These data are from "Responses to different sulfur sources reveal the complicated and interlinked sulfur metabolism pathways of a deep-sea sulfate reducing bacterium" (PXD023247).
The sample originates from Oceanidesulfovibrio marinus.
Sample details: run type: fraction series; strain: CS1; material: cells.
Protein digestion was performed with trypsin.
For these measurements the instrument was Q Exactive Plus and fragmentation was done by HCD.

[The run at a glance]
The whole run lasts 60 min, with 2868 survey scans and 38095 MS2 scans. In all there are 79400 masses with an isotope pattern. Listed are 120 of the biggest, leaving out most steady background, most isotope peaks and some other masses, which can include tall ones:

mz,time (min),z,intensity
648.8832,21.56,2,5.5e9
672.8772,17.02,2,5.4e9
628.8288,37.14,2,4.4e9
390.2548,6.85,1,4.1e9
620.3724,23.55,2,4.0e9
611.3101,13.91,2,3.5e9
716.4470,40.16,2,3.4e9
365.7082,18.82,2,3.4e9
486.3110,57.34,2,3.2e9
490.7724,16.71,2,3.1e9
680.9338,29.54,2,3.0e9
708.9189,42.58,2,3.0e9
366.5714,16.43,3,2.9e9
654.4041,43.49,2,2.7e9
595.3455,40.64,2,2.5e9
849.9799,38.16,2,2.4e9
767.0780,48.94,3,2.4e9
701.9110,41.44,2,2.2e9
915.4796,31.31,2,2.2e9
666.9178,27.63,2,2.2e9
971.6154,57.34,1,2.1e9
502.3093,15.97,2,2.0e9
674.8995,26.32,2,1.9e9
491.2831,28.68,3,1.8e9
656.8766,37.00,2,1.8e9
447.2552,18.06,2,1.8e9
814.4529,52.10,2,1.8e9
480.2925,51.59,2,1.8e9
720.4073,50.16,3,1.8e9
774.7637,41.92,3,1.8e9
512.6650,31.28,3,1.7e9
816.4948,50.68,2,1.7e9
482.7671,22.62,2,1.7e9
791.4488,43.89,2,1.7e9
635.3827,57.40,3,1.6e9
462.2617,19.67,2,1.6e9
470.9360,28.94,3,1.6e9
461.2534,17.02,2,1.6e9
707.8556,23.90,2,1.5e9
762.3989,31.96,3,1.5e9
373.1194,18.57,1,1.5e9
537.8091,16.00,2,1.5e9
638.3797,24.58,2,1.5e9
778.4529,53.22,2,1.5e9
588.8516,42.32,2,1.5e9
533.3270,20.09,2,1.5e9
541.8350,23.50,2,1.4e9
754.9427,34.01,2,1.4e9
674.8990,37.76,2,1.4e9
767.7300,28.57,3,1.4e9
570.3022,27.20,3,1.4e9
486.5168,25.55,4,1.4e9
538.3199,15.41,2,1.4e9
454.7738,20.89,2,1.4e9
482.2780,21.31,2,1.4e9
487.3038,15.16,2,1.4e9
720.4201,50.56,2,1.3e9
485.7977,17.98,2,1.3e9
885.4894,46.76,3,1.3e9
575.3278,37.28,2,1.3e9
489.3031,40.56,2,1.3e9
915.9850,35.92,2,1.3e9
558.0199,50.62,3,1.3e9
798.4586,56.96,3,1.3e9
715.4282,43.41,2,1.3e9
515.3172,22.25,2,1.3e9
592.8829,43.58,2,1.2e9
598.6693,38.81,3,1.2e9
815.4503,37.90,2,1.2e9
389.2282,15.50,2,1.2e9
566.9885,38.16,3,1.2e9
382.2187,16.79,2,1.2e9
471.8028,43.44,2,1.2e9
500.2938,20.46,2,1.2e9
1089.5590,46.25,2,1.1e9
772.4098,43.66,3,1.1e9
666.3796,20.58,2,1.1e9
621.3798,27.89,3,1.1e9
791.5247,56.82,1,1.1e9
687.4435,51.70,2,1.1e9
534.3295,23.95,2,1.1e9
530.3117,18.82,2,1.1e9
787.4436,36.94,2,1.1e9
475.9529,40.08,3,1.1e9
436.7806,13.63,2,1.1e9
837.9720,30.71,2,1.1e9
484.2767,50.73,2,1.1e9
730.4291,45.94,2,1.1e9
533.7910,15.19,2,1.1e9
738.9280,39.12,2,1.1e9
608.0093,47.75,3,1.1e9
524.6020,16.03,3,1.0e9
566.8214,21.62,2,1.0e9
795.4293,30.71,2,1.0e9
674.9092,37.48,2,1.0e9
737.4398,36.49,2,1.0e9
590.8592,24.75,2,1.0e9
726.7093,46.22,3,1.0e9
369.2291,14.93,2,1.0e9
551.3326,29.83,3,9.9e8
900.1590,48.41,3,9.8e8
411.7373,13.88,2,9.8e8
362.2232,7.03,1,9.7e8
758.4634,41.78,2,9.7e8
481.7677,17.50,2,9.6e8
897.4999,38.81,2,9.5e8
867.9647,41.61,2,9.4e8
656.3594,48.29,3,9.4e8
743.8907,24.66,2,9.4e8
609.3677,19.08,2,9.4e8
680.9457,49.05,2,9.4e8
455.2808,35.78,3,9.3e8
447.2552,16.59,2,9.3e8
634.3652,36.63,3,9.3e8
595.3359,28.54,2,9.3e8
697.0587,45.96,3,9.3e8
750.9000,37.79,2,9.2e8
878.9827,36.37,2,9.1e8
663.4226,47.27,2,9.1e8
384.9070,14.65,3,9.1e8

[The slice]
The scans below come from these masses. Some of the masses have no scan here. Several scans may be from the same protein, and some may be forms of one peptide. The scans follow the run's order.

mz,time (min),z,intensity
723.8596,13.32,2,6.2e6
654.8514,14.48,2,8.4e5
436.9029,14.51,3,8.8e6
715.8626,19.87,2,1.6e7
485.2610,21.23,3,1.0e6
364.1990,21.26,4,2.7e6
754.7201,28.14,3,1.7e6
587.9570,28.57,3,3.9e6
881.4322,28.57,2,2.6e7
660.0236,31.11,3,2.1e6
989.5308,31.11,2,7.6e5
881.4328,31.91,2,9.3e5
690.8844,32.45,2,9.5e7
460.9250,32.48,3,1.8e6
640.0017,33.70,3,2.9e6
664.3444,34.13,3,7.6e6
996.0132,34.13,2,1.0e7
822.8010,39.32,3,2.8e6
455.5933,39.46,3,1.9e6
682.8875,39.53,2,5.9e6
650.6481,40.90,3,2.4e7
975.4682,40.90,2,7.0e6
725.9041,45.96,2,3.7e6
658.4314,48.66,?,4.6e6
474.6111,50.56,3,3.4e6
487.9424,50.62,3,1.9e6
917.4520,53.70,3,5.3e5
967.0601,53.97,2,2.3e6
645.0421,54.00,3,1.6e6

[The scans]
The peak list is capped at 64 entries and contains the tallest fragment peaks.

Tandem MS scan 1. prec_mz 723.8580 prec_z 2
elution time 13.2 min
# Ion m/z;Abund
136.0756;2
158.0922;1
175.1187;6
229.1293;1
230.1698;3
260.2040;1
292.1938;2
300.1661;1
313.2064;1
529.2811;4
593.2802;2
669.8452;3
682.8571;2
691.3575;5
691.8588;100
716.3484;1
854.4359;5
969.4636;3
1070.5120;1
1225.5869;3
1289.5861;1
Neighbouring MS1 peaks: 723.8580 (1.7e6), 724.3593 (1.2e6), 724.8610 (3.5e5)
Rank 1: [+229.1629]-M[+15.9949]TDSSTYVAAR 90%
Protein: ABC transporter substrate-binding protein (DQK91_15525, A0A6P1ZGX9)
Marked peaks:
691.8588 → precursor-CH4SO++
175.1187 → y1
854.4359 → y8
529.2811 → b3-CH4SO
230.1698 → intact tag
969.4636 → y9
136.0756 → imm. Y
593.2802 → b3
1070.5120 → y10
300.1661 → y3-NH3
229.1293 → y2-NH3
158.0922 → y1-NH3

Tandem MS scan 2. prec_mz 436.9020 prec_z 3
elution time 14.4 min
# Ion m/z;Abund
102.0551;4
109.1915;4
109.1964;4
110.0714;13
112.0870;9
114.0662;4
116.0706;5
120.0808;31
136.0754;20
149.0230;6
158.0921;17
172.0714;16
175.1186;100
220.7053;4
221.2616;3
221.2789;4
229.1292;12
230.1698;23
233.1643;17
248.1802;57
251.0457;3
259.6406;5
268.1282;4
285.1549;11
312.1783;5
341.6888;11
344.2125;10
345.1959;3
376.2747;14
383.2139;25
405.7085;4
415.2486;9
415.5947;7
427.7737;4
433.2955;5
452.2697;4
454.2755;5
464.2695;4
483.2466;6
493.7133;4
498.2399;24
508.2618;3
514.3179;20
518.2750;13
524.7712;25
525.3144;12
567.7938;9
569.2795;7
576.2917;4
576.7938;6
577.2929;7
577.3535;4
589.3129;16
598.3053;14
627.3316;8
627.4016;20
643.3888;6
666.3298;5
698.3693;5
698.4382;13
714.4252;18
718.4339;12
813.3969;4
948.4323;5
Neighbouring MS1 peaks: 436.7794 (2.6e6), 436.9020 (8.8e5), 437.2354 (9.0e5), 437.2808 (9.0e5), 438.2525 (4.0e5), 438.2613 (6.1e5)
Rank 1: [+229.1629]-LFSYADAHR 99%
Protein: Catalase (E8L03_01040, A0ABX6NAH3)
Marked peaks:
175.1186 → y1
120.0808 → imm. F
383.2139 → y3
498.2399 → y4
230.1698 → intact tag
136.0754 → imm. Y
158.0921 → y1-NH3
110.0714 → imm. H
112.0870 → imm. R-NH3
567.7938 → b8++
569.2795 → y5
948.4323 → y8-H2O
312.1783 → y2
577.3535 → b3

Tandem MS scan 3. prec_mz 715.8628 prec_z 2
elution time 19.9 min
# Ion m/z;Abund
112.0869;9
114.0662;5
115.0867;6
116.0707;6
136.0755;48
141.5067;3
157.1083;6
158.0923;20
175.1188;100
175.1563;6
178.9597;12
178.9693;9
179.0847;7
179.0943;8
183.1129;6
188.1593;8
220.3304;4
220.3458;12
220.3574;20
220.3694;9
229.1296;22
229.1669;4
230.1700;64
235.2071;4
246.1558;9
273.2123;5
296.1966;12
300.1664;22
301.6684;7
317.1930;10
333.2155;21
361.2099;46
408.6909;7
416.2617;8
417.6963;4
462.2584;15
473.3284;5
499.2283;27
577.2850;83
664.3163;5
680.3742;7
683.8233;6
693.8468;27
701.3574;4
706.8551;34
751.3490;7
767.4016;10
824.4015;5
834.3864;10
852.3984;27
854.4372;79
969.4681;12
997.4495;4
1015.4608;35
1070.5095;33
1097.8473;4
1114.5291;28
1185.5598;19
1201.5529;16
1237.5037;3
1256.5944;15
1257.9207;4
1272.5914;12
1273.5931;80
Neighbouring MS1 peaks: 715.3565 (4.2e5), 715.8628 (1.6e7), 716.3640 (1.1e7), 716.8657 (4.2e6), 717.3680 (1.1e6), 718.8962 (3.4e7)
Compared with scan 1, this peptide measures about 15.99 Da lighter. The peaks in common include scan 1's y1, y8, y9 and y10. Moved by the same mass: that scan's b3 to 577.2850.
Rank 1: [+229.1629]-MTDSSTYVAAR 99%
Protein: ABC transporter substrate-binding protein (DQK91_15525, A0A6P1ZGX9)
Marked peaks:
175.1188 → y1
577.2850 → b3
854.4372 → y8
230.1700 → intact tag
136.0755 → imm. Y
361.2099 → b1
1015.4608 → b7
706.8551 → precursor-H2O++
1070.5095 → y10
1114.5291 → b8
852.3984 → b6
229.1296 → y2-NH3
300.1664 → y3-NH3
333.2155 → a1
158.0923 → y1-NH3
1185.5598 → b9
462.2584 → b2
1256.5944 → b10
969.4681 → y9
834.3864 → b6-H2O
767.4016 → y7
317.1930 → y3
112.0869 → imm. R-NH3
246.1558 → y2
416.2617 → y4
751.3490 → b5
680.3742 → y6
157.1083 → y1-H2O
664.3163 → b4
824.4015 → a6
997.4495 → b7-H2O

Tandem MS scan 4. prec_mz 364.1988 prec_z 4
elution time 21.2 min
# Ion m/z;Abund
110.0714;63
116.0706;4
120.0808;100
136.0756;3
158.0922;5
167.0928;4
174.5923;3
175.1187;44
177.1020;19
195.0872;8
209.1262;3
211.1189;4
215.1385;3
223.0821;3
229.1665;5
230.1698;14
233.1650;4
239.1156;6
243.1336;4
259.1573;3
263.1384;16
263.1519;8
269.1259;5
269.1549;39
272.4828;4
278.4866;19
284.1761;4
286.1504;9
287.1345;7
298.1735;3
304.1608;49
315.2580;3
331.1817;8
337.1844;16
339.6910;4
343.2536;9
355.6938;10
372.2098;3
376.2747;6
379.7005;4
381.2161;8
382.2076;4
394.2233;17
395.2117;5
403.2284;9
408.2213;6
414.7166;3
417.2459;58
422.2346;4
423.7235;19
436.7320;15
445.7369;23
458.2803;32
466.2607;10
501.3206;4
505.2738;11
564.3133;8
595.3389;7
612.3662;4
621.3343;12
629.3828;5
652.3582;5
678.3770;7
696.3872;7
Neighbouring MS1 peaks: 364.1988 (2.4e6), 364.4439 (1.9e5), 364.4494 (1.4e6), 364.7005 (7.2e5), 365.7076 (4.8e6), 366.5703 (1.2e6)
Rank 1: [+229.1629]-LDHTHGFLER 99%
Protein: histidine kinase (E8L03_11105, A0ABX6NFR2)
Marked peaks:
120.0808 → imm. F
110.0714 → imm. H
417.2459 → y3
304.1608 → y2
175.1187 → y1
458.2803 → b2
445.7369 → b6++
278.4866 → b5+++
436.7320 → b6-H2O++
230.1698 → intact tag
621.3343 → y5
343.2536 → b1
286.1504 → y2-H2O
564.3133 → y4
195.0872 → int. HG
595.3389 → b3
287.1345 → y2-NH3
696.3872 → b4
678.3770 → b4-H2O
239.1156 → int. HT
408.2213 → b5-H2O++
158.0922 → y1-NH3
379.7005 → y6++
243.1336 → int. LE
211.1189 → int. HT-CO
339.6910 → b4-H2O++
167.0928 → int. HG-CO
209.1262 → y3++
315.2580 → a1
298.1735 → b3++
215.1385 → int. LE-CO

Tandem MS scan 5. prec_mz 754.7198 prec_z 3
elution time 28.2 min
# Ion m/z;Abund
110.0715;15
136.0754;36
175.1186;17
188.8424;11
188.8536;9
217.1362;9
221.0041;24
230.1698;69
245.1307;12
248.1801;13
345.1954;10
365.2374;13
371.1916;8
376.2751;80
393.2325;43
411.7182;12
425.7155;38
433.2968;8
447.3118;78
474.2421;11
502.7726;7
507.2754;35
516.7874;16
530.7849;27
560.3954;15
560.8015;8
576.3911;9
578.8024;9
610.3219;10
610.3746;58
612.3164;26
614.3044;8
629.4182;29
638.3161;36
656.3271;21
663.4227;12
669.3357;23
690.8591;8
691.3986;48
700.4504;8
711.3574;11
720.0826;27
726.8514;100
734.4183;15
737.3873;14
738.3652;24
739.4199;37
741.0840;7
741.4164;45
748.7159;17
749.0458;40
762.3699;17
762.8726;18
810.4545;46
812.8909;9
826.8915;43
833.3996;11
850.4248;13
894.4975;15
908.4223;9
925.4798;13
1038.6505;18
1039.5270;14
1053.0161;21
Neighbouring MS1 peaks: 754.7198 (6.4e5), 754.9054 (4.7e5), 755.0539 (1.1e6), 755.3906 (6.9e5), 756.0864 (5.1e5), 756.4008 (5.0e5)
Rank 1: [+229.1629]-DRYGEPLYNDAEYAK[+229.1629] 99%
Protein: ABC transporter substrate-binding protein (DQK91_15525, A0A6P1ZGX9)
Marked peaks:
726.8514 → b10++
376.2751 → y1
447.3118 → y2
230.1698 → intact tag
610.3746 → y3
810.4545 → y5
826.8915 → b12++
749.0458 → precursor-NH3+++
425.7155 → b5++
739.4199 → y4
136.0754 → imm. Y
530.7849 → b7++
612.3164 → b8++
669.3357 → b9++
762.8726 → y11-NH3++
762.3699 → b11++
748.7159 → precursor-H2O+++
1039.5270 → y7
925.4798 → y6
850.4248 → b5
474.2421 → b6++
833.3996 → b5-NH3
345.1954 → b1
908.4223 → b13++

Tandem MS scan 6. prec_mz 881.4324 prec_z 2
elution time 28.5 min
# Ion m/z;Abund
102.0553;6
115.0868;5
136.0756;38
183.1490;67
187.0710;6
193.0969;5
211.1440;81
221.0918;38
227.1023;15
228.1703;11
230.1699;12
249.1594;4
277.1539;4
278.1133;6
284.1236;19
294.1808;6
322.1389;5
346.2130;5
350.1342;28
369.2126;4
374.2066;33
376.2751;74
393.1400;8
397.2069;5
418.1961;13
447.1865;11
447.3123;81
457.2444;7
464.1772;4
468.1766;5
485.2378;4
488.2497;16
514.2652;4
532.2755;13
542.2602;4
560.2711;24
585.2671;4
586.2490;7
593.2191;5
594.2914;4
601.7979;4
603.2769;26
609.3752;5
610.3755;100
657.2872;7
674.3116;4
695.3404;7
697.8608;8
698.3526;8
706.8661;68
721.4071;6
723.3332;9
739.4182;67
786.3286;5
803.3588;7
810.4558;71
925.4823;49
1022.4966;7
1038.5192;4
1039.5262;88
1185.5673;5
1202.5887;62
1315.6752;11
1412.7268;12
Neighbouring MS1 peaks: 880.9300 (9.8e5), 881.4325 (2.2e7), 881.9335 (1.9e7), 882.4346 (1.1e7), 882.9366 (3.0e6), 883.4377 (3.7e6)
Compared with scan 5, the neutral mass is about 500.29 Da lighter. Recurring here: that scan's y1, y2, y3, y4, y5, y6 and y7. Moved by the same mass: that scan's b5 to 350.1342 (b3 here).
Rank 1: YGEPLYNDAEYAK[+229.1629] 99%
Protein: ABC transporter substrate-binding protein (DQK91_15525, A0A6P1ZGX9)
Marked peaks:
610.3755 → y3
1039.5262 → y7
447.3123 → y2
211.1440 → int. PL
376.2751 → y1
810.4558 → y5
706.8661 → y10++
183.1490 → int. PL-CO
739.4182 → y4
1202.5887 → y8
925.4823 → y6
221.0918 → b2
136.0756 → imm. Y
374.2066 → int. PLY
350.1342 → b3
603.2769 → int. PLYND
560.2711 → b5
284.1236 → int. GEP
488.2497 → int. PLYN
227.1023 → int. EP
532.2755 → a5
1412.7268 → y10
230.1699 → intact tag
1315.6752 → y9
447.1865 → b4
723.3332 → b6
393.1400 → int. YND
698.3526 → y10-NH3++
697.8608 → y10-H2O++
1022.4966 → y7-NH3
695.3404 → a6
721.4071 → y4-H2O
278.1133 → int. YN
102.0553 → imm. E
187.0710 → int. GE
193.0969 → a2
397.2069 → int. GEPL
322.1389 → a3
1185.5673 → y8-NH3
542.2602 → b5-H2O
674.3116 → int. PLYNDA
601.7979 → y8++
277.1539 → int. LY
464.1772 → int. YNDA
249.1594 → int. LY-CO

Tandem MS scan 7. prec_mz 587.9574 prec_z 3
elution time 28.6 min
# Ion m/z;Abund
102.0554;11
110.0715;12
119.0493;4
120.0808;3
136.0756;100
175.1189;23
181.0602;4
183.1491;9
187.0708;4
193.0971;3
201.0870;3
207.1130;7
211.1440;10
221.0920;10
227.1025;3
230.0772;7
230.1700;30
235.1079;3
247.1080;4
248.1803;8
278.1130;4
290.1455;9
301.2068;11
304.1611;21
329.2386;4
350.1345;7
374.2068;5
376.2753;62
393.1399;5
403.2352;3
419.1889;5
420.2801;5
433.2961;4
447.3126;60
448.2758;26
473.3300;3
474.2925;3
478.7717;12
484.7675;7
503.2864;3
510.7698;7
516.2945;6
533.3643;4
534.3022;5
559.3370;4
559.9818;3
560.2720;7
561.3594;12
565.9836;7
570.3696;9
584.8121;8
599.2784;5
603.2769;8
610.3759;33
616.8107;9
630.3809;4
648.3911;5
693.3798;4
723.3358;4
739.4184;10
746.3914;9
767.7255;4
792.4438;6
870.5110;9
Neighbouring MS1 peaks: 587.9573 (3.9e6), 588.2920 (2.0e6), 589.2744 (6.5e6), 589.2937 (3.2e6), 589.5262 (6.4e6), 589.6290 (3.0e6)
The same neutral mass as scan 6, in a different charge state and at about the same time. Recurring here: that scan's b2, b3, b5, b6, y1, y2, y3 and y4.
Rank 1: YGEPLYNDAEYAK[+229.1629] 99%
Protein: ABC transporter substrate-binding protein (DQK91_15525, A0A6P1ZGX9)
Marked peaks:
136.0756 → imm. Y
376.2753 → y1
447.3126 → y2
610.3759 → y3
230.1700 → intact tag
102.0554 → imm. E
221.0920 → b2
739.4184 → y4
211.1440 → int. PL
183.1491 → int. PL-CO
603.2769 → int. PLYND
560.2720 → b5
350.1345 → b3
207.1130 → int. YA-CO
230.0772 → int. ND
792.4438 → y5-H2O
393.1399 → int. YND
374.2068 → int. PLY
723.3358 → b6
278.1130 → int. YN
187.0708 → int. GE
193.0971 → a2
227.1025 → int. EP
201.0870 → int. AE
235.1079 → int. YA

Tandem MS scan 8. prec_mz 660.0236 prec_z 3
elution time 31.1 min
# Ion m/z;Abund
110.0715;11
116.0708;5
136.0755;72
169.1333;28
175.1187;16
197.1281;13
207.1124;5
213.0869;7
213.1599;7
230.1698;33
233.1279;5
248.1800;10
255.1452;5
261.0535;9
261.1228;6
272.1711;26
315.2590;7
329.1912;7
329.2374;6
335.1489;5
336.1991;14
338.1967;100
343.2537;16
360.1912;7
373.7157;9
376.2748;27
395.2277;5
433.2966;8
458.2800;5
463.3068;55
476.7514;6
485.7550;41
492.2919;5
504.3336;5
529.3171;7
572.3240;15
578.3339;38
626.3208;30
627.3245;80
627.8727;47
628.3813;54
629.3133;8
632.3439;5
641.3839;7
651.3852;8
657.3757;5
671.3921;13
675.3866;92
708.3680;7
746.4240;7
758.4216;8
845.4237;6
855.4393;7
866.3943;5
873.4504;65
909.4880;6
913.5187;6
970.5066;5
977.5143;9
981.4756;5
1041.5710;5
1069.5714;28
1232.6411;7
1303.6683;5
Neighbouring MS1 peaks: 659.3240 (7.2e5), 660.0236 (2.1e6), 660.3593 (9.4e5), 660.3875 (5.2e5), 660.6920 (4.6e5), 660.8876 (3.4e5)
Rank 1: [+229.1629]-VENVSDPVYAPN[+0.9840]SK[+229.1629] 99%
Protein: Catalase (E8L03_01040, A0ABX6NAH3)
Marked peaks:
338.1967 → y4++
675.3866 → y4
136.0755 → imm. Y
873.4504 → b6
463.3068 → y2
578.3339 → y3
230.1698 → intact tag
169.1333 → int. PV-CO
1069.5714 → b8
376.2748 → y1
572.3240 → b3
671.3921 → b4
197.1281 → int. PV
373.7157 → y5++
758.4216 → b5
855.4393 → b6-H2O
746.4240 → y5
360.1912 → int. PVY
213.0869 → int. DP
329.1912 → y4-H2O++
1232.6411 → b9
909.4880 → y6
329.2374 → b1
657.3757 → y4-H2O
970.5066 → b7
1041.5710 → a8
1303.6683 → b10
458.2800 → b2

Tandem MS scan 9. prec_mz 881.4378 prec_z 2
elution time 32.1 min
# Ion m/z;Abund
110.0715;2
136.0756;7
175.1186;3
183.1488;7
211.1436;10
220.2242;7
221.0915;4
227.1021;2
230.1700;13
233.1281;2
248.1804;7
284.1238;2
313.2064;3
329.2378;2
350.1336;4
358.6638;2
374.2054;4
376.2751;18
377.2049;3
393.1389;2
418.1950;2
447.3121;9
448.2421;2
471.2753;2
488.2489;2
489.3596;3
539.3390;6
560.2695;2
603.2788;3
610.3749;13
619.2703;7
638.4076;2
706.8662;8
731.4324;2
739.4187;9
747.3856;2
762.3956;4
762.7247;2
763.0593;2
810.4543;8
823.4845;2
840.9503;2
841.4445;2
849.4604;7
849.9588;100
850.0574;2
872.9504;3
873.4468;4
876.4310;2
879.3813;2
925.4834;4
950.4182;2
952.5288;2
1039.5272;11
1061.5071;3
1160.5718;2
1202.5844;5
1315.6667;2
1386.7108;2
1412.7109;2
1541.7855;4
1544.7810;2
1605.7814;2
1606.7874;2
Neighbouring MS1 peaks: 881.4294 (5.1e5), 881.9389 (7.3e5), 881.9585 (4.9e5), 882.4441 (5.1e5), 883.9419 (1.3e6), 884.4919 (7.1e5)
The same neutral mass as scan 7, at another charge, but 4 min later. The peaks in common include scan 7's b2, b3, b5, y1, y2, y3 and y4.
Rank 1: YGEPLYNDAEYAK[+229.1629] 90%
Protein: ABC transporter substrate-binding protein (DQK91_15525, A0A6P1ZGX9)
Marked peaks:
376.2751 → y1
230.1700 → intact tag
610.3749 → y3
1039.5272 → y7
447.3121 → y2
739.4187 → y4
810.4543 → y5
706.8662 → y10++
136.0756 → imm. Y
1202.5844 → y8
221.0915 → b2
374.2054 → int. PLY
350.1336 → b3
925.4834 → y6
603.2788 → int. PLYND
560.2695 → b5
284.1238 → int. GEP
488.2489 → int. PLYN
1412.7109 → y10
1315.6667 → y9
393.1389 → int. YND

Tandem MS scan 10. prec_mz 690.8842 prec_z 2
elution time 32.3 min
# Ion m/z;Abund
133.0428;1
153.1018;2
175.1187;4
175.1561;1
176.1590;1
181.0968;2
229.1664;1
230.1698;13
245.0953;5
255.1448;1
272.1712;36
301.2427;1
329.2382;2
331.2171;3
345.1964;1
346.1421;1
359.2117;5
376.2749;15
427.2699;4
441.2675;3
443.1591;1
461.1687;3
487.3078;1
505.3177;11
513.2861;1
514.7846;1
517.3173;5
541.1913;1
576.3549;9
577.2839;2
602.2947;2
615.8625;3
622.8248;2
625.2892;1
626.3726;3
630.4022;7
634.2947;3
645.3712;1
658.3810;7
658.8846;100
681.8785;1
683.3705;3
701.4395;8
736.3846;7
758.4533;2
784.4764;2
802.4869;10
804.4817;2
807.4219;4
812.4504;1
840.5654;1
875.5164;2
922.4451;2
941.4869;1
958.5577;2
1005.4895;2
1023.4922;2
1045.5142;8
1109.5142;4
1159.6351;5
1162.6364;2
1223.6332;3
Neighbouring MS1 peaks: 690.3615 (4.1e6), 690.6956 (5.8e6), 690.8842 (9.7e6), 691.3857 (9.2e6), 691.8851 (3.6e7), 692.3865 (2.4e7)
Rank 1: [+229.1629]-EM[+15.9949]AIWEK[+229.1629] 90%
Protein: ABC transporter substrate-binding protein (DQK91_15525, A0A6P1ZGX9)
Marked peaks:
658.8846 → precursor-CH4SO++
376.2749 → y1
230.1698 → intact tag
505.3177 → y2
359.2117 → b1
626.3726 → b4-CH4SO
331.2171 → a1
958.5577 → y6-CH4SO
804.4817 → y4
875.5164 → y5
1005.4895 → b6
577.2839 → b3
941.4869 → b6-CH4SO
513.2861 → b3-CH4SO
681.8785 → precursor-H2O++
487.3078 → y2-H2O
812.4504 → b5-CH4SO

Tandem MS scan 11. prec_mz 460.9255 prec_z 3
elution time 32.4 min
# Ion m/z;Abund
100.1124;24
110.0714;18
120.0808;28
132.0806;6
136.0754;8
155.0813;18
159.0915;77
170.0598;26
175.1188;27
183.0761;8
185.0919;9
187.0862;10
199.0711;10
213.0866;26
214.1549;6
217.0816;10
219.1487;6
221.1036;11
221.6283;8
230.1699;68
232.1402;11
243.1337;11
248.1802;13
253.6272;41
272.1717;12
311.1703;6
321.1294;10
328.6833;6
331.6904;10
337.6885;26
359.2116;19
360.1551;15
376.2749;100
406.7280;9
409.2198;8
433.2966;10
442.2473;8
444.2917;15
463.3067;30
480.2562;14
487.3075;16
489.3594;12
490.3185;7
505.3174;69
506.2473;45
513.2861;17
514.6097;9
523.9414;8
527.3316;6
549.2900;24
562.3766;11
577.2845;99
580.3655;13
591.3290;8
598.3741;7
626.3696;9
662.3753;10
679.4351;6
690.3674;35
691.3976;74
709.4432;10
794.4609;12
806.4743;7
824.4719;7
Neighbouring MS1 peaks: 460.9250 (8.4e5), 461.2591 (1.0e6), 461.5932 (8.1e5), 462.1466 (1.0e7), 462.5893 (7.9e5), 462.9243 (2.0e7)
Same neutral mass as scan 10, in a different charge state and at about the same time. Recurring here: that scan's b1, b3, y1 and y2.
Rank 1: [+229.1629]-EM[+15.9949]AIWEK[+229.1629] 99%
Protein: ABC transporter substrate-binding protein (DQK91_15525, A0A6P1ZGX9)
Marked peaks:
376.2749 → y1
577.2845 → b3
159.0915 → imm. W
691.3976 → y3
505.3174 → y2
230.1699 → intact tag
506.2473 → b2
690.3674 → b4
337.6885 → y3-NH3++
549.2900 → a3
359.2116 → b1
513.2861 → b3-CH4SO
487.3075 → y2-H2O
662.3753 → a4
626.3696 → b4-CH4SO
442.2473 → b2-CH4SO

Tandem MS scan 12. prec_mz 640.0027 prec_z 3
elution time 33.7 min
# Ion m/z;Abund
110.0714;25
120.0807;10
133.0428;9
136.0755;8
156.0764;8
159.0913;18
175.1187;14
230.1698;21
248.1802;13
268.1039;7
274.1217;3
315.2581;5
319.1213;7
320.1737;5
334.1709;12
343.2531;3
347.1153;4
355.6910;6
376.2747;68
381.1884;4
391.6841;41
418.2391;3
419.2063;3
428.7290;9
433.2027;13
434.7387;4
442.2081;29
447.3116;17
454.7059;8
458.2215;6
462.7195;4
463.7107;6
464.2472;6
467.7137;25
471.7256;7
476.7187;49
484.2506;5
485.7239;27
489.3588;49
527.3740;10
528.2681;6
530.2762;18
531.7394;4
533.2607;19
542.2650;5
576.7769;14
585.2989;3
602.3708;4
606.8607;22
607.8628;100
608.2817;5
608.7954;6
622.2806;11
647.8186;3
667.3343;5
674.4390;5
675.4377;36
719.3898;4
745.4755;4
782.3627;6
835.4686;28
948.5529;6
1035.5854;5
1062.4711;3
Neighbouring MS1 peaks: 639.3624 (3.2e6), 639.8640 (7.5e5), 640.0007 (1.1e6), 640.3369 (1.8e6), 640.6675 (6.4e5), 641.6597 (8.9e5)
Rank 1: [+229.1629]-NADHDTSLC[+57.0215]WIK[+229.1629] 99%
Protein: ABC transporter substrate-binding protein (DQK91_15525, A0A6P1ZGX9)
Marked peaks:
376.2747 → y1
489.3588 → y2
476.7187 → b7-H2O++
391.6841 → b5++
675.4377 → y3
442.2081 → b6++
835.4686 → y4
485.7239 → b7++
110.0714 → imm. H
230.1698 → intact tag
533.2607 → b8-H2O++
159.0913 → imm. W
530.2762 → b3
433.2027 → b6-H2O++
334.1709 → b4++
622.2806 → b9++
133.0428 → imm. C(cam)
319.1213 → int. C[+57.0215]W-CO
948.5529 → y5
782.3627 → b5
667.3343 → b4
542.2650 → b8++
1035.5854 → y6
347.1153 → int. C[+57.0215]W
418.2391 → y4++
274.1217 → int. LC[+57.0215]

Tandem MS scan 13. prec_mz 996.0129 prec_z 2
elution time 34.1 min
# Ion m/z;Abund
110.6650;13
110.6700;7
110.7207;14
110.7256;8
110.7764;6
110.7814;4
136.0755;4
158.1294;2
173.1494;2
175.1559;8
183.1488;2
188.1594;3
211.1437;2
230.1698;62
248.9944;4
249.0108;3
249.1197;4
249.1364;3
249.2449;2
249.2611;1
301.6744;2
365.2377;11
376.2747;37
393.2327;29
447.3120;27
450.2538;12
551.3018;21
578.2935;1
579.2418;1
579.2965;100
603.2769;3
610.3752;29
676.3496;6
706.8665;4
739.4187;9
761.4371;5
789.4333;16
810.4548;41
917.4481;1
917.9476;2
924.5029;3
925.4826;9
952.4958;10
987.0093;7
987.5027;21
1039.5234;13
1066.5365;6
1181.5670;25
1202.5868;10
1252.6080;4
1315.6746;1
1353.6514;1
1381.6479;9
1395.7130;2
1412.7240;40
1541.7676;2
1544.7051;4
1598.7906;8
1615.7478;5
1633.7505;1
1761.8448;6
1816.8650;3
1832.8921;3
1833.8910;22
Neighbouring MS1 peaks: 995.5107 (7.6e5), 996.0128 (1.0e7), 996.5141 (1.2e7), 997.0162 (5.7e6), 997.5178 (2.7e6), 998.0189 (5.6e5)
Compared with scan 9, the neutral mass is about 229.15 Da heavier. Recurring here: scan 9's y4, y5, y6, y7, y8, y9, y10 and y10++. Shifted by that mass: that scan's b3 to 579.2965, b5 to 789.4333.
Rank 1: [+229.1629]-YGEPLYNDAEYAK[+229.1629] 99%
Protein: ABC transporter substrate-binding protein (DQK91_15525, A0A6P1ZGX9)
Marked peaks:
579.2965 → b3
230.1698 → intact tag
810.4548 → y5
1412.7240 → y10
376.2747 → y1
610.3752 → y3
393.2327 → b1
447.3120 → y2
1181.5670 → b8
551.3018 → a3
987.5027 → precursor-NH3++
789.4333 → b5
1039.5234 → y7
450.2538 → b2
365.2377 → a1
952.4958 → b6
1202.5868 → y8
1381.6479 → b10
739.4187 → y4
925.4826 → y6
1598.7906 → y12
987.0093 → precursor-H2O++
1066.5365 → b7
676.3496 → b4
761.4371 → a5
1615.7478 → b12
1544.7051 → b11
706.8665 → y10++
1252.6080 → b9
136.0755 → imm. Y
603.2769 → int. PLYND
924.5029 → a6
211.1437 → int. PL
1541.7676 → y11
183.1488 → int. PL-CO
1353.6514 → a10
1315.6746 → y9

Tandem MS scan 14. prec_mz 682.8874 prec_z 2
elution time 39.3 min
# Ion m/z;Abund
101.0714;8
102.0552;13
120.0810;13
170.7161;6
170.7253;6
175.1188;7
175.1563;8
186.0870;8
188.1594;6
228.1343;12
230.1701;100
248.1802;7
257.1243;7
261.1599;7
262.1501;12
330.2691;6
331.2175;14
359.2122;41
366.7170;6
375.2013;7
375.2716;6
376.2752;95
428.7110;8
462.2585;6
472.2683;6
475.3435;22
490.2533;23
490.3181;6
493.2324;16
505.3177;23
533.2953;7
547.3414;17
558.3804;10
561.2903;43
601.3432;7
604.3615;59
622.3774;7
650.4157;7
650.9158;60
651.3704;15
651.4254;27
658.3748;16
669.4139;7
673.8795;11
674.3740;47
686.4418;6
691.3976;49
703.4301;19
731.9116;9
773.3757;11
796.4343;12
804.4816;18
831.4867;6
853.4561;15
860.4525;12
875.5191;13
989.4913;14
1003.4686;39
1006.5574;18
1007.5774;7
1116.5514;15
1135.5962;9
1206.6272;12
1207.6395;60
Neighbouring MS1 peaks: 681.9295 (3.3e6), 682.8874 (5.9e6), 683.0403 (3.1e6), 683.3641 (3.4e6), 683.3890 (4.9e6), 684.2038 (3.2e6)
Relative to scan 10, this peptide measures about 15.99 Da lighter. Recurring here: that scan's b1, y1, y2, y4 and y5. Moved by the same mass: scan 10's b3 to 561.2903, b6 to 989.4913.
Rank 1: [+229.1629]-EMAIWEK[+229.1629] 99%
Protein: ABC transporter substrate-binding protein (DQK91_15525, A0A6P1ZGX9)
Marked peaks:
230.1701 → intact tag
376.2752 → y1
691.3976 → y3
674.3740 → b4
561.2903 → b3
359.2122 → b1
505.3177 → y2
490.2533 → b2
1006.5574 → y6
804.4816 → y4
989.4913 → b6
331.2175 → a1
102.0552 → imm. E
875.5191 → y5
860.4525 → b5
673.8795 → precursor-H2O++
533.2953 → a3
462.2585 → a2
Likely interfering peptide: [+229.1629]-NAGWDTEIVQVGGNK[+229.1629] (3+, m/z 682.71): b3 472.2683, y2 490.3181, y3 547.3414, y4 604.3615, y5 703.4301, b5 773.3757, y6 831.4867, b7 1003.4686, b8 1116.5514

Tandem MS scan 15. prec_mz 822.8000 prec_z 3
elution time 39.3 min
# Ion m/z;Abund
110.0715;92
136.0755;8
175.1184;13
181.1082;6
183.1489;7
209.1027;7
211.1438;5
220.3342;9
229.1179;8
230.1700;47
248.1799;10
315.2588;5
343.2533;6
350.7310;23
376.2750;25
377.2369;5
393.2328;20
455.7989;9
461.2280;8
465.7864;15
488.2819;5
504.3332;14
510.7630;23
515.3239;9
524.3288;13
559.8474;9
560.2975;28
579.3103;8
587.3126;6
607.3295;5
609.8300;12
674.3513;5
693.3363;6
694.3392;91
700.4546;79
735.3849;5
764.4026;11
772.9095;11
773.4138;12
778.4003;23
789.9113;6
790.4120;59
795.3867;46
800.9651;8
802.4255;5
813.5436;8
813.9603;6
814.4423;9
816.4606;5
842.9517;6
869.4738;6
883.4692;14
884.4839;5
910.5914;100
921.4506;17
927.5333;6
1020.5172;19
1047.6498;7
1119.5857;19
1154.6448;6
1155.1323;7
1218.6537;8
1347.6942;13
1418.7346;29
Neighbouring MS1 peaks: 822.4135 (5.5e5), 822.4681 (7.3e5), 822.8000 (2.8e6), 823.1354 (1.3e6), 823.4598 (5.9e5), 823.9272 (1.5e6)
Rank 1: [+229.1629]-FTEQGEVVVEAHPLPVQK[+229.1629] with an M+1 precursor 99%
Protein: histidine kinase (E8L03_11105, A0ABX6NFR2)
Marked peaks:
910.5914 → y6
110.0715 → imm. H
700.4546 → y4
230.1700 → intact tag
1418.7346 → b11
376.2750 → y1
350.7310 → y4++
778.4003 → b12++
1020.5172 → b7
1119.5857 → b8
921.4506 → b6
883.4692 → b14++
504.3332 → y2
524.3288 → y7++
1347.6942 → b10
455.7989 → y6++
559.8474 → y8++
813.5436 → y5
1218.6537 → b9
229.1179 → int. EV
183.1489 → int. PL-CO
1047.6498 → y7
209.1027 → int. AH
181.1082 → int. AH-CO
211.1438 → int. PL
816.4606 → precursor-H2O+++
377.2369 → b1
607.3295 → b3
735.3849 → b4

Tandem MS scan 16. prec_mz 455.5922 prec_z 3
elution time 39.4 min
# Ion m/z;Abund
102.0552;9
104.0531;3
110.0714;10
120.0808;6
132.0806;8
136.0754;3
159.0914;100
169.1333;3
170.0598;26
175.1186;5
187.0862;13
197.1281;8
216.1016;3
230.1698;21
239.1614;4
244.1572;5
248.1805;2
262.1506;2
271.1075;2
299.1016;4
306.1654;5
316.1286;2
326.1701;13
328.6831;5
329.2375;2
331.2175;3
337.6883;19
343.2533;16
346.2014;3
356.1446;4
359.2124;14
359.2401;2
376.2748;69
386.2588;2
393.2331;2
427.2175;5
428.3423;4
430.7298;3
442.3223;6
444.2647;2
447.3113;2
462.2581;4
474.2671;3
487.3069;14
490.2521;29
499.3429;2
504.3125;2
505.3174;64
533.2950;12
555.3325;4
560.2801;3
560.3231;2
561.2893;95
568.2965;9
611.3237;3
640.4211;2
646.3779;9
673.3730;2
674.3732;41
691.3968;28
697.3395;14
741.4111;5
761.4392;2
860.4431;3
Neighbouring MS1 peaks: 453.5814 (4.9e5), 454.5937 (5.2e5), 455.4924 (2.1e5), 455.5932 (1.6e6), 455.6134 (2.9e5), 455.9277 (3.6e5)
Same neutral mass as scan 14, in a different charge state and at about the same time. Shared peaks include that scan's b1, b2, b3, b4, y1, y2 and y3.
Rank 1: [+229.1629]-EMAIWEK[+229.1629] 99%
Protein: ABC transporter substrate-binding protein (DQK91_15525, A0A6P1ZGX9)
Marked peaks:
159.0914 → imm. W
561.2893 → b3
376.2748 → y1
505.3174 → y2
674.3732 → b4
490.2521 → b2
691.3968 → y3
230.1698 → intact tag
337.6883 → y3-NH3++
487.3069 → y2-H2O
359.2124 → b1
533.2950 → a3
646.3779 → a4
102.0552 → imm. E
244.1572 → y2-H2O++
462.2581 → a2
346.2014 → y3++
104.0531 → imm. M
331.2175 → a1
316.1286 → int. WE

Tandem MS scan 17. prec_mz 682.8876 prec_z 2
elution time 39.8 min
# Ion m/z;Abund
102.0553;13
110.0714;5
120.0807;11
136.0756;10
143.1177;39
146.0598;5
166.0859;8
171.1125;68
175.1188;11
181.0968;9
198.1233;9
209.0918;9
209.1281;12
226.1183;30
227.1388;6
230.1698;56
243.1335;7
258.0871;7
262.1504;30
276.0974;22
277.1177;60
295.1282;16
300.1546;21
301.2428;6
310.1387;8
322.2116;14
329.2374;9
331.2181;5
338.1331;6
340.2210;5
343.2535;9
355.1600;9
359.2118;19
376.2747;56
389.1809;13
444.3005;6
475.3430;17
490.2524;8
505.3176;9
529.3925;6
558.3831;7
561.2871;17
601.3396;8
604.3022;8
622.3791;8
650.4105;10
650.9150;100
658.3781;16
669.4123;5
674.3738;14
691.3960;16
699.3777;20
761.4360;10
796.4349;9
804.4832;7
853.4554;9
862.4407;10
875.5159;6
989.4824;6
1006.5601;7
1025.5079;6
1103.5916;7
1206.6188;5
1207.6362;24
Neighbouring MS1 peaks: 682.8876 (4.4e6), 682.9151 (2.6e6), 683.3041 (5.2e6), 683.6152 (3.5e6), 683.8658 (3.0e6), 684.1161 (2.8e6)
The same precursor as scan 14. Recurring here: that scan's b3, b4, y1, y2, y3, y4, y5 and y6.
Rank 1: [+229.1629]-EMAIWEK[+229.1629] 99%
Protein: ABC transporter substrate-binding protein (DQK91_15525, A0A6P1ZGX9)
Marked peaks:
230.1698 → intact tag
376.2747 → y1
359.2118 → b1
561.2871 → b3
691.3960 → y3
674.3738 → b4
102.0553 → imm. E
505.3176 → y2
490.2524 → b2
804.4832 → y4
1006.5601 → y6
875.5159 → y5
331.2181 → a1

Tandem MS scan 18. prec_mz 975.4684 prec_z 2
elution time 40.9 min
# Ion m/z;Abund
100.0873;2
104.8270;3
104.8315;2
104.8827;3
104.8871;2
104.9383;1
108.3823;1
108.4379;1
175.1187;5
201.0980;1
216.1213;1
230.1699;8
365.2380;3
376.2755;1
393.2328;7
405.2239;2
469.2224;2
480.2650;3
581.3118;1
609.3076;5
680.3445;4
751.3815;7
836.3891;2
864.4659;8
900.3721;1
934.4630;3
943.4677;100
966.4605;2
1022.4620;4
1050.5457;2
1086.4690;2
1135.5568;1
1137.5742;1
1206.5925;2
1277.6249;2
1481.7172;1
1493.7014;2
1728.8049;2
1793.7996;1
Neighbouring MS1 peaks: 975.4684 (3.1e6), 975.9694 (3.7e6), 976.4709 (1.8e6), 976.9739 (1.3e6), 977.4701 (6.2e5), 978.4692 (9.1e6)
Rank 1: [+229.1629]-YSEAAIWSASGEFM[+15.9949]R 99%
Protein: Catalase (E8L03_01040, A0ABX6NAH3)
Marked peaks:
943.4677 → precursor-CH4SO++
230.1699 → intact tag
864.4659 → b6
751.3815 → b5
393.2328 → b1
175.1187 → y1
609.3076 → b3
680.3445 → b4
1022.4620 → y9-CH4SO
365.2380 → a1
480.2650 → b2
966.4605 → precursor-H2O++
1050.5457 → b7
1493.7014 → y14-CH4SO
1086.4690 → y9
405.2239 → y3-CH4SO
1206.5925 → y11-CH4SO
1277.6249 → b10-H2O
836.3891 → y8-CH4SO
469.2224 → y3
1135.5568 → y10-CH4SO
1481.7172 → b12
581.3118 → a3
1137.5742 → b8

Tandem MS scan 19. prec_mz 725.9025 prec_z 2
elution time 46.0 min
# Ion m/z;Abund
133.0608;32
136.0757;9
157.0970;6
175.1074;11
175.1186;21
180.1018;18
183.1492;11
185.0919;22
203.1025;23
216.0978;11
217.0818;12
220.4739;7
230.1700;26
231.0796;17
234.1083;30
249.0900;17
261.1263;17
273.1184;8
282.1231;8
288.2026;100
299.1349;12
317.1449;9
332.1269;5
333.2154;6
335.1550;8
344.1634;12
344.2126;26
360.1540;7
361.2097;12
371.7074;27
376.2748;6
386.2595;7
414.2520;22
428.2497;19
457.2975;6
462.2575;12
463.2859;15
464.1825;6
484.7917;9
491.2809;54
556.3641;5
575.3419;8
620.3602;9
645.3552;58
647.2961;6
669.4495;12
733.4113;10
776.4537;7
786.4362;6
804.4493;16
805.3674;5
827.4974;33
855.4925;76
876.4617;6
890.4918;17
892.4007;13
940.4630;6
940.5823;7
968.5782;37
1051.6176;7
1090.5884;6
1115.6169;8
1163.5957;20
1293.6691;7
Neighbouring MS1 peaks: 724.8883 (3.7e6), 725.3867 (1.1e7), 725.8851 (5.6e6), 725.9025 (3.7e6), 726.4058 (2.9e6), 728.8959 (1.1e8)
Rank 1: [+229.1629]-MTIASAPFDLR 99%
Protein: histidine kinase (E8L03_11105, A0ABX6NFR2)
Marked peaks:
288.2026 → y2
230.1700 → intact tag
175.1186 → y1
1163.5957 → b9
804.4493 → b6
361.2097 → b1
462.2575 → b2
733.4113 → b5
575.3419 → b3
360.1540 → int. PFD
333.2154 → a1
876.4617 → y8
786.4362 → b6-H2O
1090.5884 → y10
Likely interfering peptide: [+229.1629]-NIYVGNLPWSASEDEVR (3+, m/z 726.71): b2 457.2975, b3 620.3602, y5 647.2961, b5 776.4537, y7 805.3674, b6 890.4918, y8 892.4007

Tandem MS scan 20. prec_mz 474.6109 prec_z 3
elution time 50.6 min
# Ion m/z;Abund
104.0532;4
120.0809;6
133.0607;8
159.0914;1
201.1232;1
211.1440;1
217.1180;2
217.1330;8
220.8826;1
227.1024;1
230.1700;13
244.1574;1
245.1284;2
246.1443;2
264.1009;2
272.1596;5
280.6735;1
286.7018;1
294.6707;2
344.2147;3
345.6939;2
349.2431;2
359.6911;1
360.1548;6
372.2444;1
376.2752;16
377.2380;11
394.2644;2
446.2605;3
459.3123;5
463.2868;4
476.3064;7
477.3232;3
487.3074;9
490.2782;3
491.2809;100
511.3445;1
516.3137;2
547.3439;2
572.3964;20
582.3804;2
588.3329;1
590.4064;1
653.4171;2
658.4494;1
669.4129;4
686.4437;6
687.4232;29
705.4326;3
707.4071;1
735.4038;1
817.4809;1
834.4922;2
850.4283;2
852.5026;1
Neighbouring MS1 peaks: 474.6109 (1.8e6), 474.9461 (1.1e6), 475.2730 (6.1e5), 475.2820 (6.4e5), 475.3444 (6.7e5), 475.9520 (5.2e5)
Rank 1: [+229.1629]-FNPFDLT[-18.0106]K[+229.1629] 85%
Protein: Catalase (E8L03_01040, A0ABX6NAH3)
Marked peaks:
491.2809 → b2
687.4232 → y4
572.3964 → y3
376.2752 → y1
230.1700 → intact tag
377.2380 → b1
217.1330 → int. PF-CO
120.0809 → imm. F
360.1548 → int. PFD
459.3123 → y2
669.4129 → y4-H2O
463.2868 → a2
344.2147 → y4++
850.4283 → b5
834.4922 → y5
349.2431 → a1
245.1284 → int. PF
588.3329 → b3
286.7018 → y3++
707.4071 → a4
735.4038 → b4

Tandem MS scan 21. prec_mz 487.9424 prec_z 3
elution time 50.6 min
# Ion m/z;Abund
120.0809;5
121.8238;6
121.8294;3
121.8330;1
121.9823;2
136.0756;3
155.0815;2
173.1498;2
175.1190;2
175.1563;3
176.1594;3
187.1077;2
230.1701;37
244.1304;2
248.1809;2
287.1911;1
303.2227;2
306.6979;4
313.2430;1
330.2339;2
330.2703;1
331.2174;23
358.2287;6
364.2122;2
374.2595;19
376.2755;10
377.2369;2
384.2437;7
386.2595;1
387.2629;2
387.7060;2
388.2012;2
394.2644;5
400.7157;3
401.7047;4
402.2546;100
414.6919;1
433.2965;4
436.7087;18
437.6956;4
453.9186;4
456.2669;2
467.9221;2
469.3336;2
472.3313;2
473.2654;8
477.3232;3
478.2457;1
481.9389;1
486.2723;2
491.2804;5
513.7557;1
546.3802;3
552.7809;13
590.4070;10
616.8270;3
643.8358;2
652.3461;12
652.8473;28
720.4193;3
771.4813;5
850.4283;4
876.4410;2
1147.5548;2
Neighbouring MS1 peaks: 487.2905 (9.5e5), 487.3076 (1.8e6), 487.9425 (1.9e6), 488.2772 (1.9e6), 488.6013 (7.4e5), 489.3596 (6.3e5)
Rank 1: [+229.1629]-FNPFDLTK[+229.1629], carrying a sodium ion in place of a proton (+21.982 Da) at an undetermined site 40%
Protein: Catalase (E8L03_01040, A0ABX6NAH3), if the peptide is right
Marked peaks:
230.1701 → intact tag
590.4070 → y3
376.2755 → y1
473.2654 → b2-H2O
491.2804 → b2
120.0809 → imm. F
477.3232 → y2
377.2369 → b1
364.2122 → y4++
486.2723 → y6++
287.1911 → y3-NH3++
481.9389 → precursor-H2O+++

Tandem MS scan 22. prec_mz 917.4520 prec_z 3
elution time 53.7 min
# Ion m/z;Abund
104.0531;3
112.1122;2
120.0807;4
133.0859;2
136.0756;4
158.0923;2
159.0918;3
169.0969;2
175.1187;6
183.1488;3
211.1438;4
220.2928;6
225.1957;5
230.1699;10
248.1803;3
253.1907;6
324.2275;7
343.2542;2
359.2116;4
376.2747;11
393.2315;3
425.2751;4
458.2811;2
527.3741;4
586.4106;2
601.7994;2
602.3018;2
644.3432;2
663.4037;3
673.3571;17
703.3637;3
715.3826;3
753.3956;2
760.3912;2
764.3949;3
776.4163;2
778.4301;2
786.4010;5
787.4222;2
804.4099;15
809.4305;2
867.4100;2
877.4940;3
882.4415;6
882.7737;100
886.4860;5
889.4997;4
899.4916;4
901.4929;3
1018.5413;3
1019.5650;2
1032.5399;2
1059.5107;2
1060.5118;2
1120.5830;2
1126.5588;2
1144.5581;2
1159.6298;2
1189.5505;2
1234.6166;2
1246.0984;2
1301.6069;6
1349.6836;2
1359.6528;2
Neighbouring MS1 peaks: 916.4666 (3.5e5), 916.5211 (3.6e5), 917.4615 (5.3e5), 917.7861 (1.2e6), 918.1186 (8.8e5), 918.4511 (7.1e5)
Rank 1: [+229.1629]-SLDELN[+0.9840]SMTVAGIEGYSSLDYVR with an M+1 precursor 35%; alternatively [+229.1629]-SLDELNSMTVAGIEGYSSLDYVR with an M+2 precursor 15%
A deamidated peptide is hard to tell from a heavier isotope of the unmodified one.
Protein: histidine kinase (E8L03_11105, A0ABX6NFR2), if the peptide is right
Marked peaks for the leading candidate:
230.1699 → intact tag
175.1187 → y1
136.0756 → imm. Y
104.0531 → imm. M
1060.5118 → y9 iso1
1059.5107 → y9
158.0923 → y1-NH3

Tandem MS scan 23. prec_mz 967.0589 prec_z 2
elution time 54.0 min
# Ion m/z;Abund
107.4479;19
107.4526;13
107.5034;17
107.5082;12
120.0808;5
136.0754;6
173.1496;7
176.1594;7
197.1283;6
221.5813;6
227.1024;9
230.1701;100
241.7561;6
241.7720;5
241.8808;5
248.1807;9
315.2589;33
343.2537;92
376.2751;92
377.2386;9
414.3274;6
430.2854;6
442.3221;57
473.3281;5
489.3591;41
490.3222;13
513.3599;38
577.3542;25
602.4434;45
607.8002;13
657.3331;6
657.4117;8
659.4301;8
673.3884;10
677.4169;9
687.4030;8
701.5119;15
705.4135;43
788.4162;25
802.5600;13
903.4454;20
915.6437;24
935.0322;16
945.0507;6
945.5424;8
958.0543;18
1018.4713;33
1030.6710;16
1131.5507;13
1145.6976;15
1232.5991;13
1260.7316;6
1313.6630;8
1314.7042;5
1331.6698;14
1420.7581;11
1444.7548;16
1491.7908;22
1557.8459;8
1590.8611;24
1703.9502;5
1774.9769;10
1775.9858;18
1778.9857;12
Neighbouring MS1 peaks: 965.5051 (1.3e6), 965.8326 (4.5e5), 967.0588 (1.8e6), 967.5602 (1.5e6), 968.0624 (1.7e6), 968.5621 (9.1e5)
Rank 1: [+229.1629]-IVAC[+57.0215]DDDLTVLLK[+229.1629] 99%
Protein: histidine kinase (E8L03_11105, A0ABX6NFR2)
Marked peaks:
230.1701 → intact tag
343.2537 → b1
376.2751 → y1
442.3221 → b2
602.4434 → y3
489.3591 → y2
513.3599 → b3
1018.4713 → b7
315.2589 → a1
788.4162 → b5
1590.8611 → y12
915.6437 → y6
1491.7908 → y11
903.4454 → b6
958.0543 → precursor-H2O++
1030.6710 → y7
1444.7548 → b11
701.5119 → y4
1145.6976 → y8
1331.6698 → b10
802.5600 → y5
1131.5507 → b8
1232.5991 → b9
1420.7581 → y10
673.3884 → b4
1557.8459 → b12
1313.6630 → b10-H2O
1260.7316 → y9
414.3274 → a2

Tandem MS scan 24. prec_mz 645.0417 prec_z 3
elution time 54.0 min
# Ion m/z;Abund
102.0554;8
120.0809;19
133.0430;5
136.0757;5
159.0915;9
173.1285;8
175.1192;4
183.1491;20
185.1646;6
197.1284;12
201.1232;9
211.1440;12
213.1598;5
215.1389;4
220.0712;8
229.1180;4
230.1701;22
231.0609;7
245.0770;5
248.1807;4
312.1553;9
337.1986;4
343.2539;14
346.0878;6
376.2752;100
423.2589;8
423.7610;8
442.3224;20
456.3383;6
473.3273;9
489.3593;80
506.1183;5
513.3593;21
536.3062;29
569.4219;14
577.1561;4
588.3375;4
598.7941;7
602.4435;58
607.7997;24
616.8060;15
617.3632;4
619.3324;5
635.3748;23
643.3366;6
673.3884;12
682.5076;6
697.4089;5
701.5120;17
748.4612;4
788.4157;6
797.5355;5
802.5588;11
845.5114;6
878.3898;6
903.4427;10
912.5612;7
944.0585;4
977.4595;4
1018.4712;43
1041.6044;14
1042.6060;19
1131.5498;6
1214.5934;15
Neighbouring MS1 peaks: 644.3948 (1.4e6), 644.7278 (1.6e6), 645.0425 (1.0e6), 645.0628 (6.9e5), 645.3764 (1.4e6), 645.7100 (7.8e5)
Same neutral mass as scan 23, in a different charge state and at about the same time. The peaks in common include that scan's b6, b7, b8, y1, y2, y3, y4 and y5.
Rank 1: [+229.1629]-IVAC[+57.0215]DDDLTVLLK[+229.1629] 99%
Protein: histidine kinase (E8L03_11105, A0ABX6NFR2)
Marked peaks:
376.2752 → y1
489.3593 → y2
602.4435 → y3
1018.4712 → b7
230.1701 → intact tag
513.3593 → b3
442.3224 → b2
701.5120 → y4
1214.5934 → b9-H2O
343.2539 → b1
673.3884 → b4
197.1284 → int. LT-H2O
802.5588 → y5
903.4427 → b6
201.1232 → int. TV
173.1285 → int. TV-CO
231.0609 → int. DD
788.4157 → b5
185.1646 → int. VL-CO
346.0878 → int. DDD
1131.5498 → b8
213.1598 → int. VL
506.1183 → int. C[+57.0215]DDD
133.0430 → imm. C(cam)
215.1389 → int. LT
229.1180 → int. DL

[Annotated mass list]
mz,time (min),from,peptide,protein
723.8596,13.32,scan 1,[+229.1629]-M[+15.9949]TDSSTYVAAR,ABC transporter substrate-binding protein (A0A6P1ZGX9)
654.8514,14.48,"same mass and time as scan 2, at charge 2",[+229.1629]-LFSYADAHR,Catalase (A0ABX6NAH3)
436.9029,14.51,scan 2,[+229.1629]-LFSYADAHR,Catalase (A0ABX6NAH3)
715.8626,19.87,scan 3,[+229.1629]-MTDSSTYVAAR,ABC transporter substrate-binding protein (A0A6P1ZGX9)
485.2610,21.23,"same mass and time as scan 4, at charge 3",[+229.1629]-LDHTHGFLER,histidine kinase (A0ABX6NFR2)
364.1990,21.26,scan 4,[+229.1629]-LDHTHGFLER,histidine kinase (A0ABX6NFR2)
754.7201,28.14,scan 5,[+229.1629]-DRYGEPLYNDAEYAK[+229.1629],ABC transporter substrate-binding protein (A0A6P1ZGX9)
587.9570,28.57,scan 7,YGEPLYNDAEYAK[+229.1629],ABC transporter substrate-binding protein (A0A6P1ZGX9)
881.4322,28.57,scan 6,YGEPLYNDAEYAK[+229.1629],ABC transporter substrate-binding protein (A0A6P1ZGX9)
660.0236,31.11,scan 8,[+229.1629]-VENVSDPVYAPN[+0.9840]SK[+229.1629],Catalase (A0ABX6NAH3)
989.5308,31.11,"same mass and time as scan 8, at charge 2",[+229.1629]-VENVSDPVYAPN[+0.9840]SK[+229.1629],Catalase (A0ABX6NAH3)
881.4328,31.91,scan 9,YGEPLYNDAEYAK[+229.1629],ABC transporter substrate-binding protein (A0A6P1ZGX9)
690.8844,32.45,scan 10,[+229.1629]-EM[+15.9949]AIWEK[+229.1629],ABC transporter substrate-binding protein (A0A6P1ZGX9)
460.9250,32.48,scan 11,[+229.1629]-EM[+15.9949]AIWEK[+229.1629],ABC transporter substrate-binding protein (A0A6P1ZGX9)
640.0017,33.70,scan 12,[+229.1629]-NADHDTSLC[+57.0215]WIK[+229.1629],ABC transporter substrate-binding protein (A0A6P1ZGX9)
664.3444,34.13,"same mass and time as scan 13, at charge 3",[+229.1629]-YGEPLYNDAEYAK[+229.1629],ABC transporter substrate-binding protein (A0A6P1ZGX9)
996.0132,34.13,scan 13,[+229.1629]-YGEPLYNDAEYAK[+229.1629],ABC transporter substrate-binding protein (A0A6P1ZGX9)
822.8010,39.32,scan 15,[+229.1629]-FTEQGEVVVEAHPLPVQK[+229.1629] with an M+1 precursor,histidine kinase (A0ABX6NFR2)
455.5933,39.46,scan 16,[+229.1629]-EMAIWEK[+229.1629],ABC transporter substrate-binding protein (A0A6P1ZGX9)
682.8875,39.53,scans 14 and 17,[+229.1629]-EMAIWEK[+229.1629],ABC transporter substrate-binding protein (A0A6P1ZGX9)
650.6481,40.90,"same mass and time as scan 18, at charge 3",[+229.1629]-YSEAAIWSASGEFM[+15.9949]R,Catalase (A0ABX6NAH3)
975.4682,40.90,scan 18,[+229.1629]-YSEAAIWSASGEFM[+15.9949]R,Catalase (A0ABX6NAH3)
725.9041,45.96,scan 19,[+229.1629]-MTIASAPFDLR,histidine kinase (A0ABX6NFR2)
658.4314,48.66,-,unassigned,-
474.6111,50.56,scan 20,[+229.1629]-FNPFDLT[-18.0106]K[+229.1629],Catalase (A0ABX6NAH3)
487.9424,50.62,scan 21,"[+229.1629]-FNPFDLTK[+229.1629], carrying a sodium ion in place of a proton (+21.982 Da) at an undetermined site (only a guess)","Catalase (A0ABX6NAH3), if the peptide is right"
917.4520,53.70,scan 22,[+229.1629]-SLDELN[+0.9840]SMTVAGIEGYSSLDYVR with an M+1 precursor (only a guess),"histidine kinase (A0ABX6NFR2), if the peptide is right"
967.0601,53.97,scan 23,[+229.1629]-IVAC[+57.0215]DDDLTVLLK[+229.1629],histidine kinase (A0ABX6NFR2)
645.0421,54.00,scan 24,[+229.1629]-IVAC[+57.0215]DDDLTVLLK[+229.1629],histidine kinase (A0ABX6NFR2)

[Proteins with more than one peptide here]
- Scans 1, 3, 5, 6, 7, 9, 10, 11, 12, 13, 14, 16 and 17: 5 peptides of ABC transporter substrate-binding protein (DQK91_15525, A0A6P1ZGX9). These scans cover residues 55-66, 157-163, 195-205 and 263-277 of its 281 residues.
- Scans 2, 8, 18 and 20: 4 peptides of Catalase (E8L03_01040, A0ABX6NAH3). These scans cover residues 274-281, 335-343, 373-386 and 396-410 of its 483 residues. Scan 21 may belong here too.
- Scans 4, 15, 19, 23 and 24: 4 peptides of histidine kinase (E8L03_11105, A0ABX6NFR2). These scans cover residues 176-188, 267-276, 400-410 and 464-481 of its 709 residues. Scan 22 may belong here too.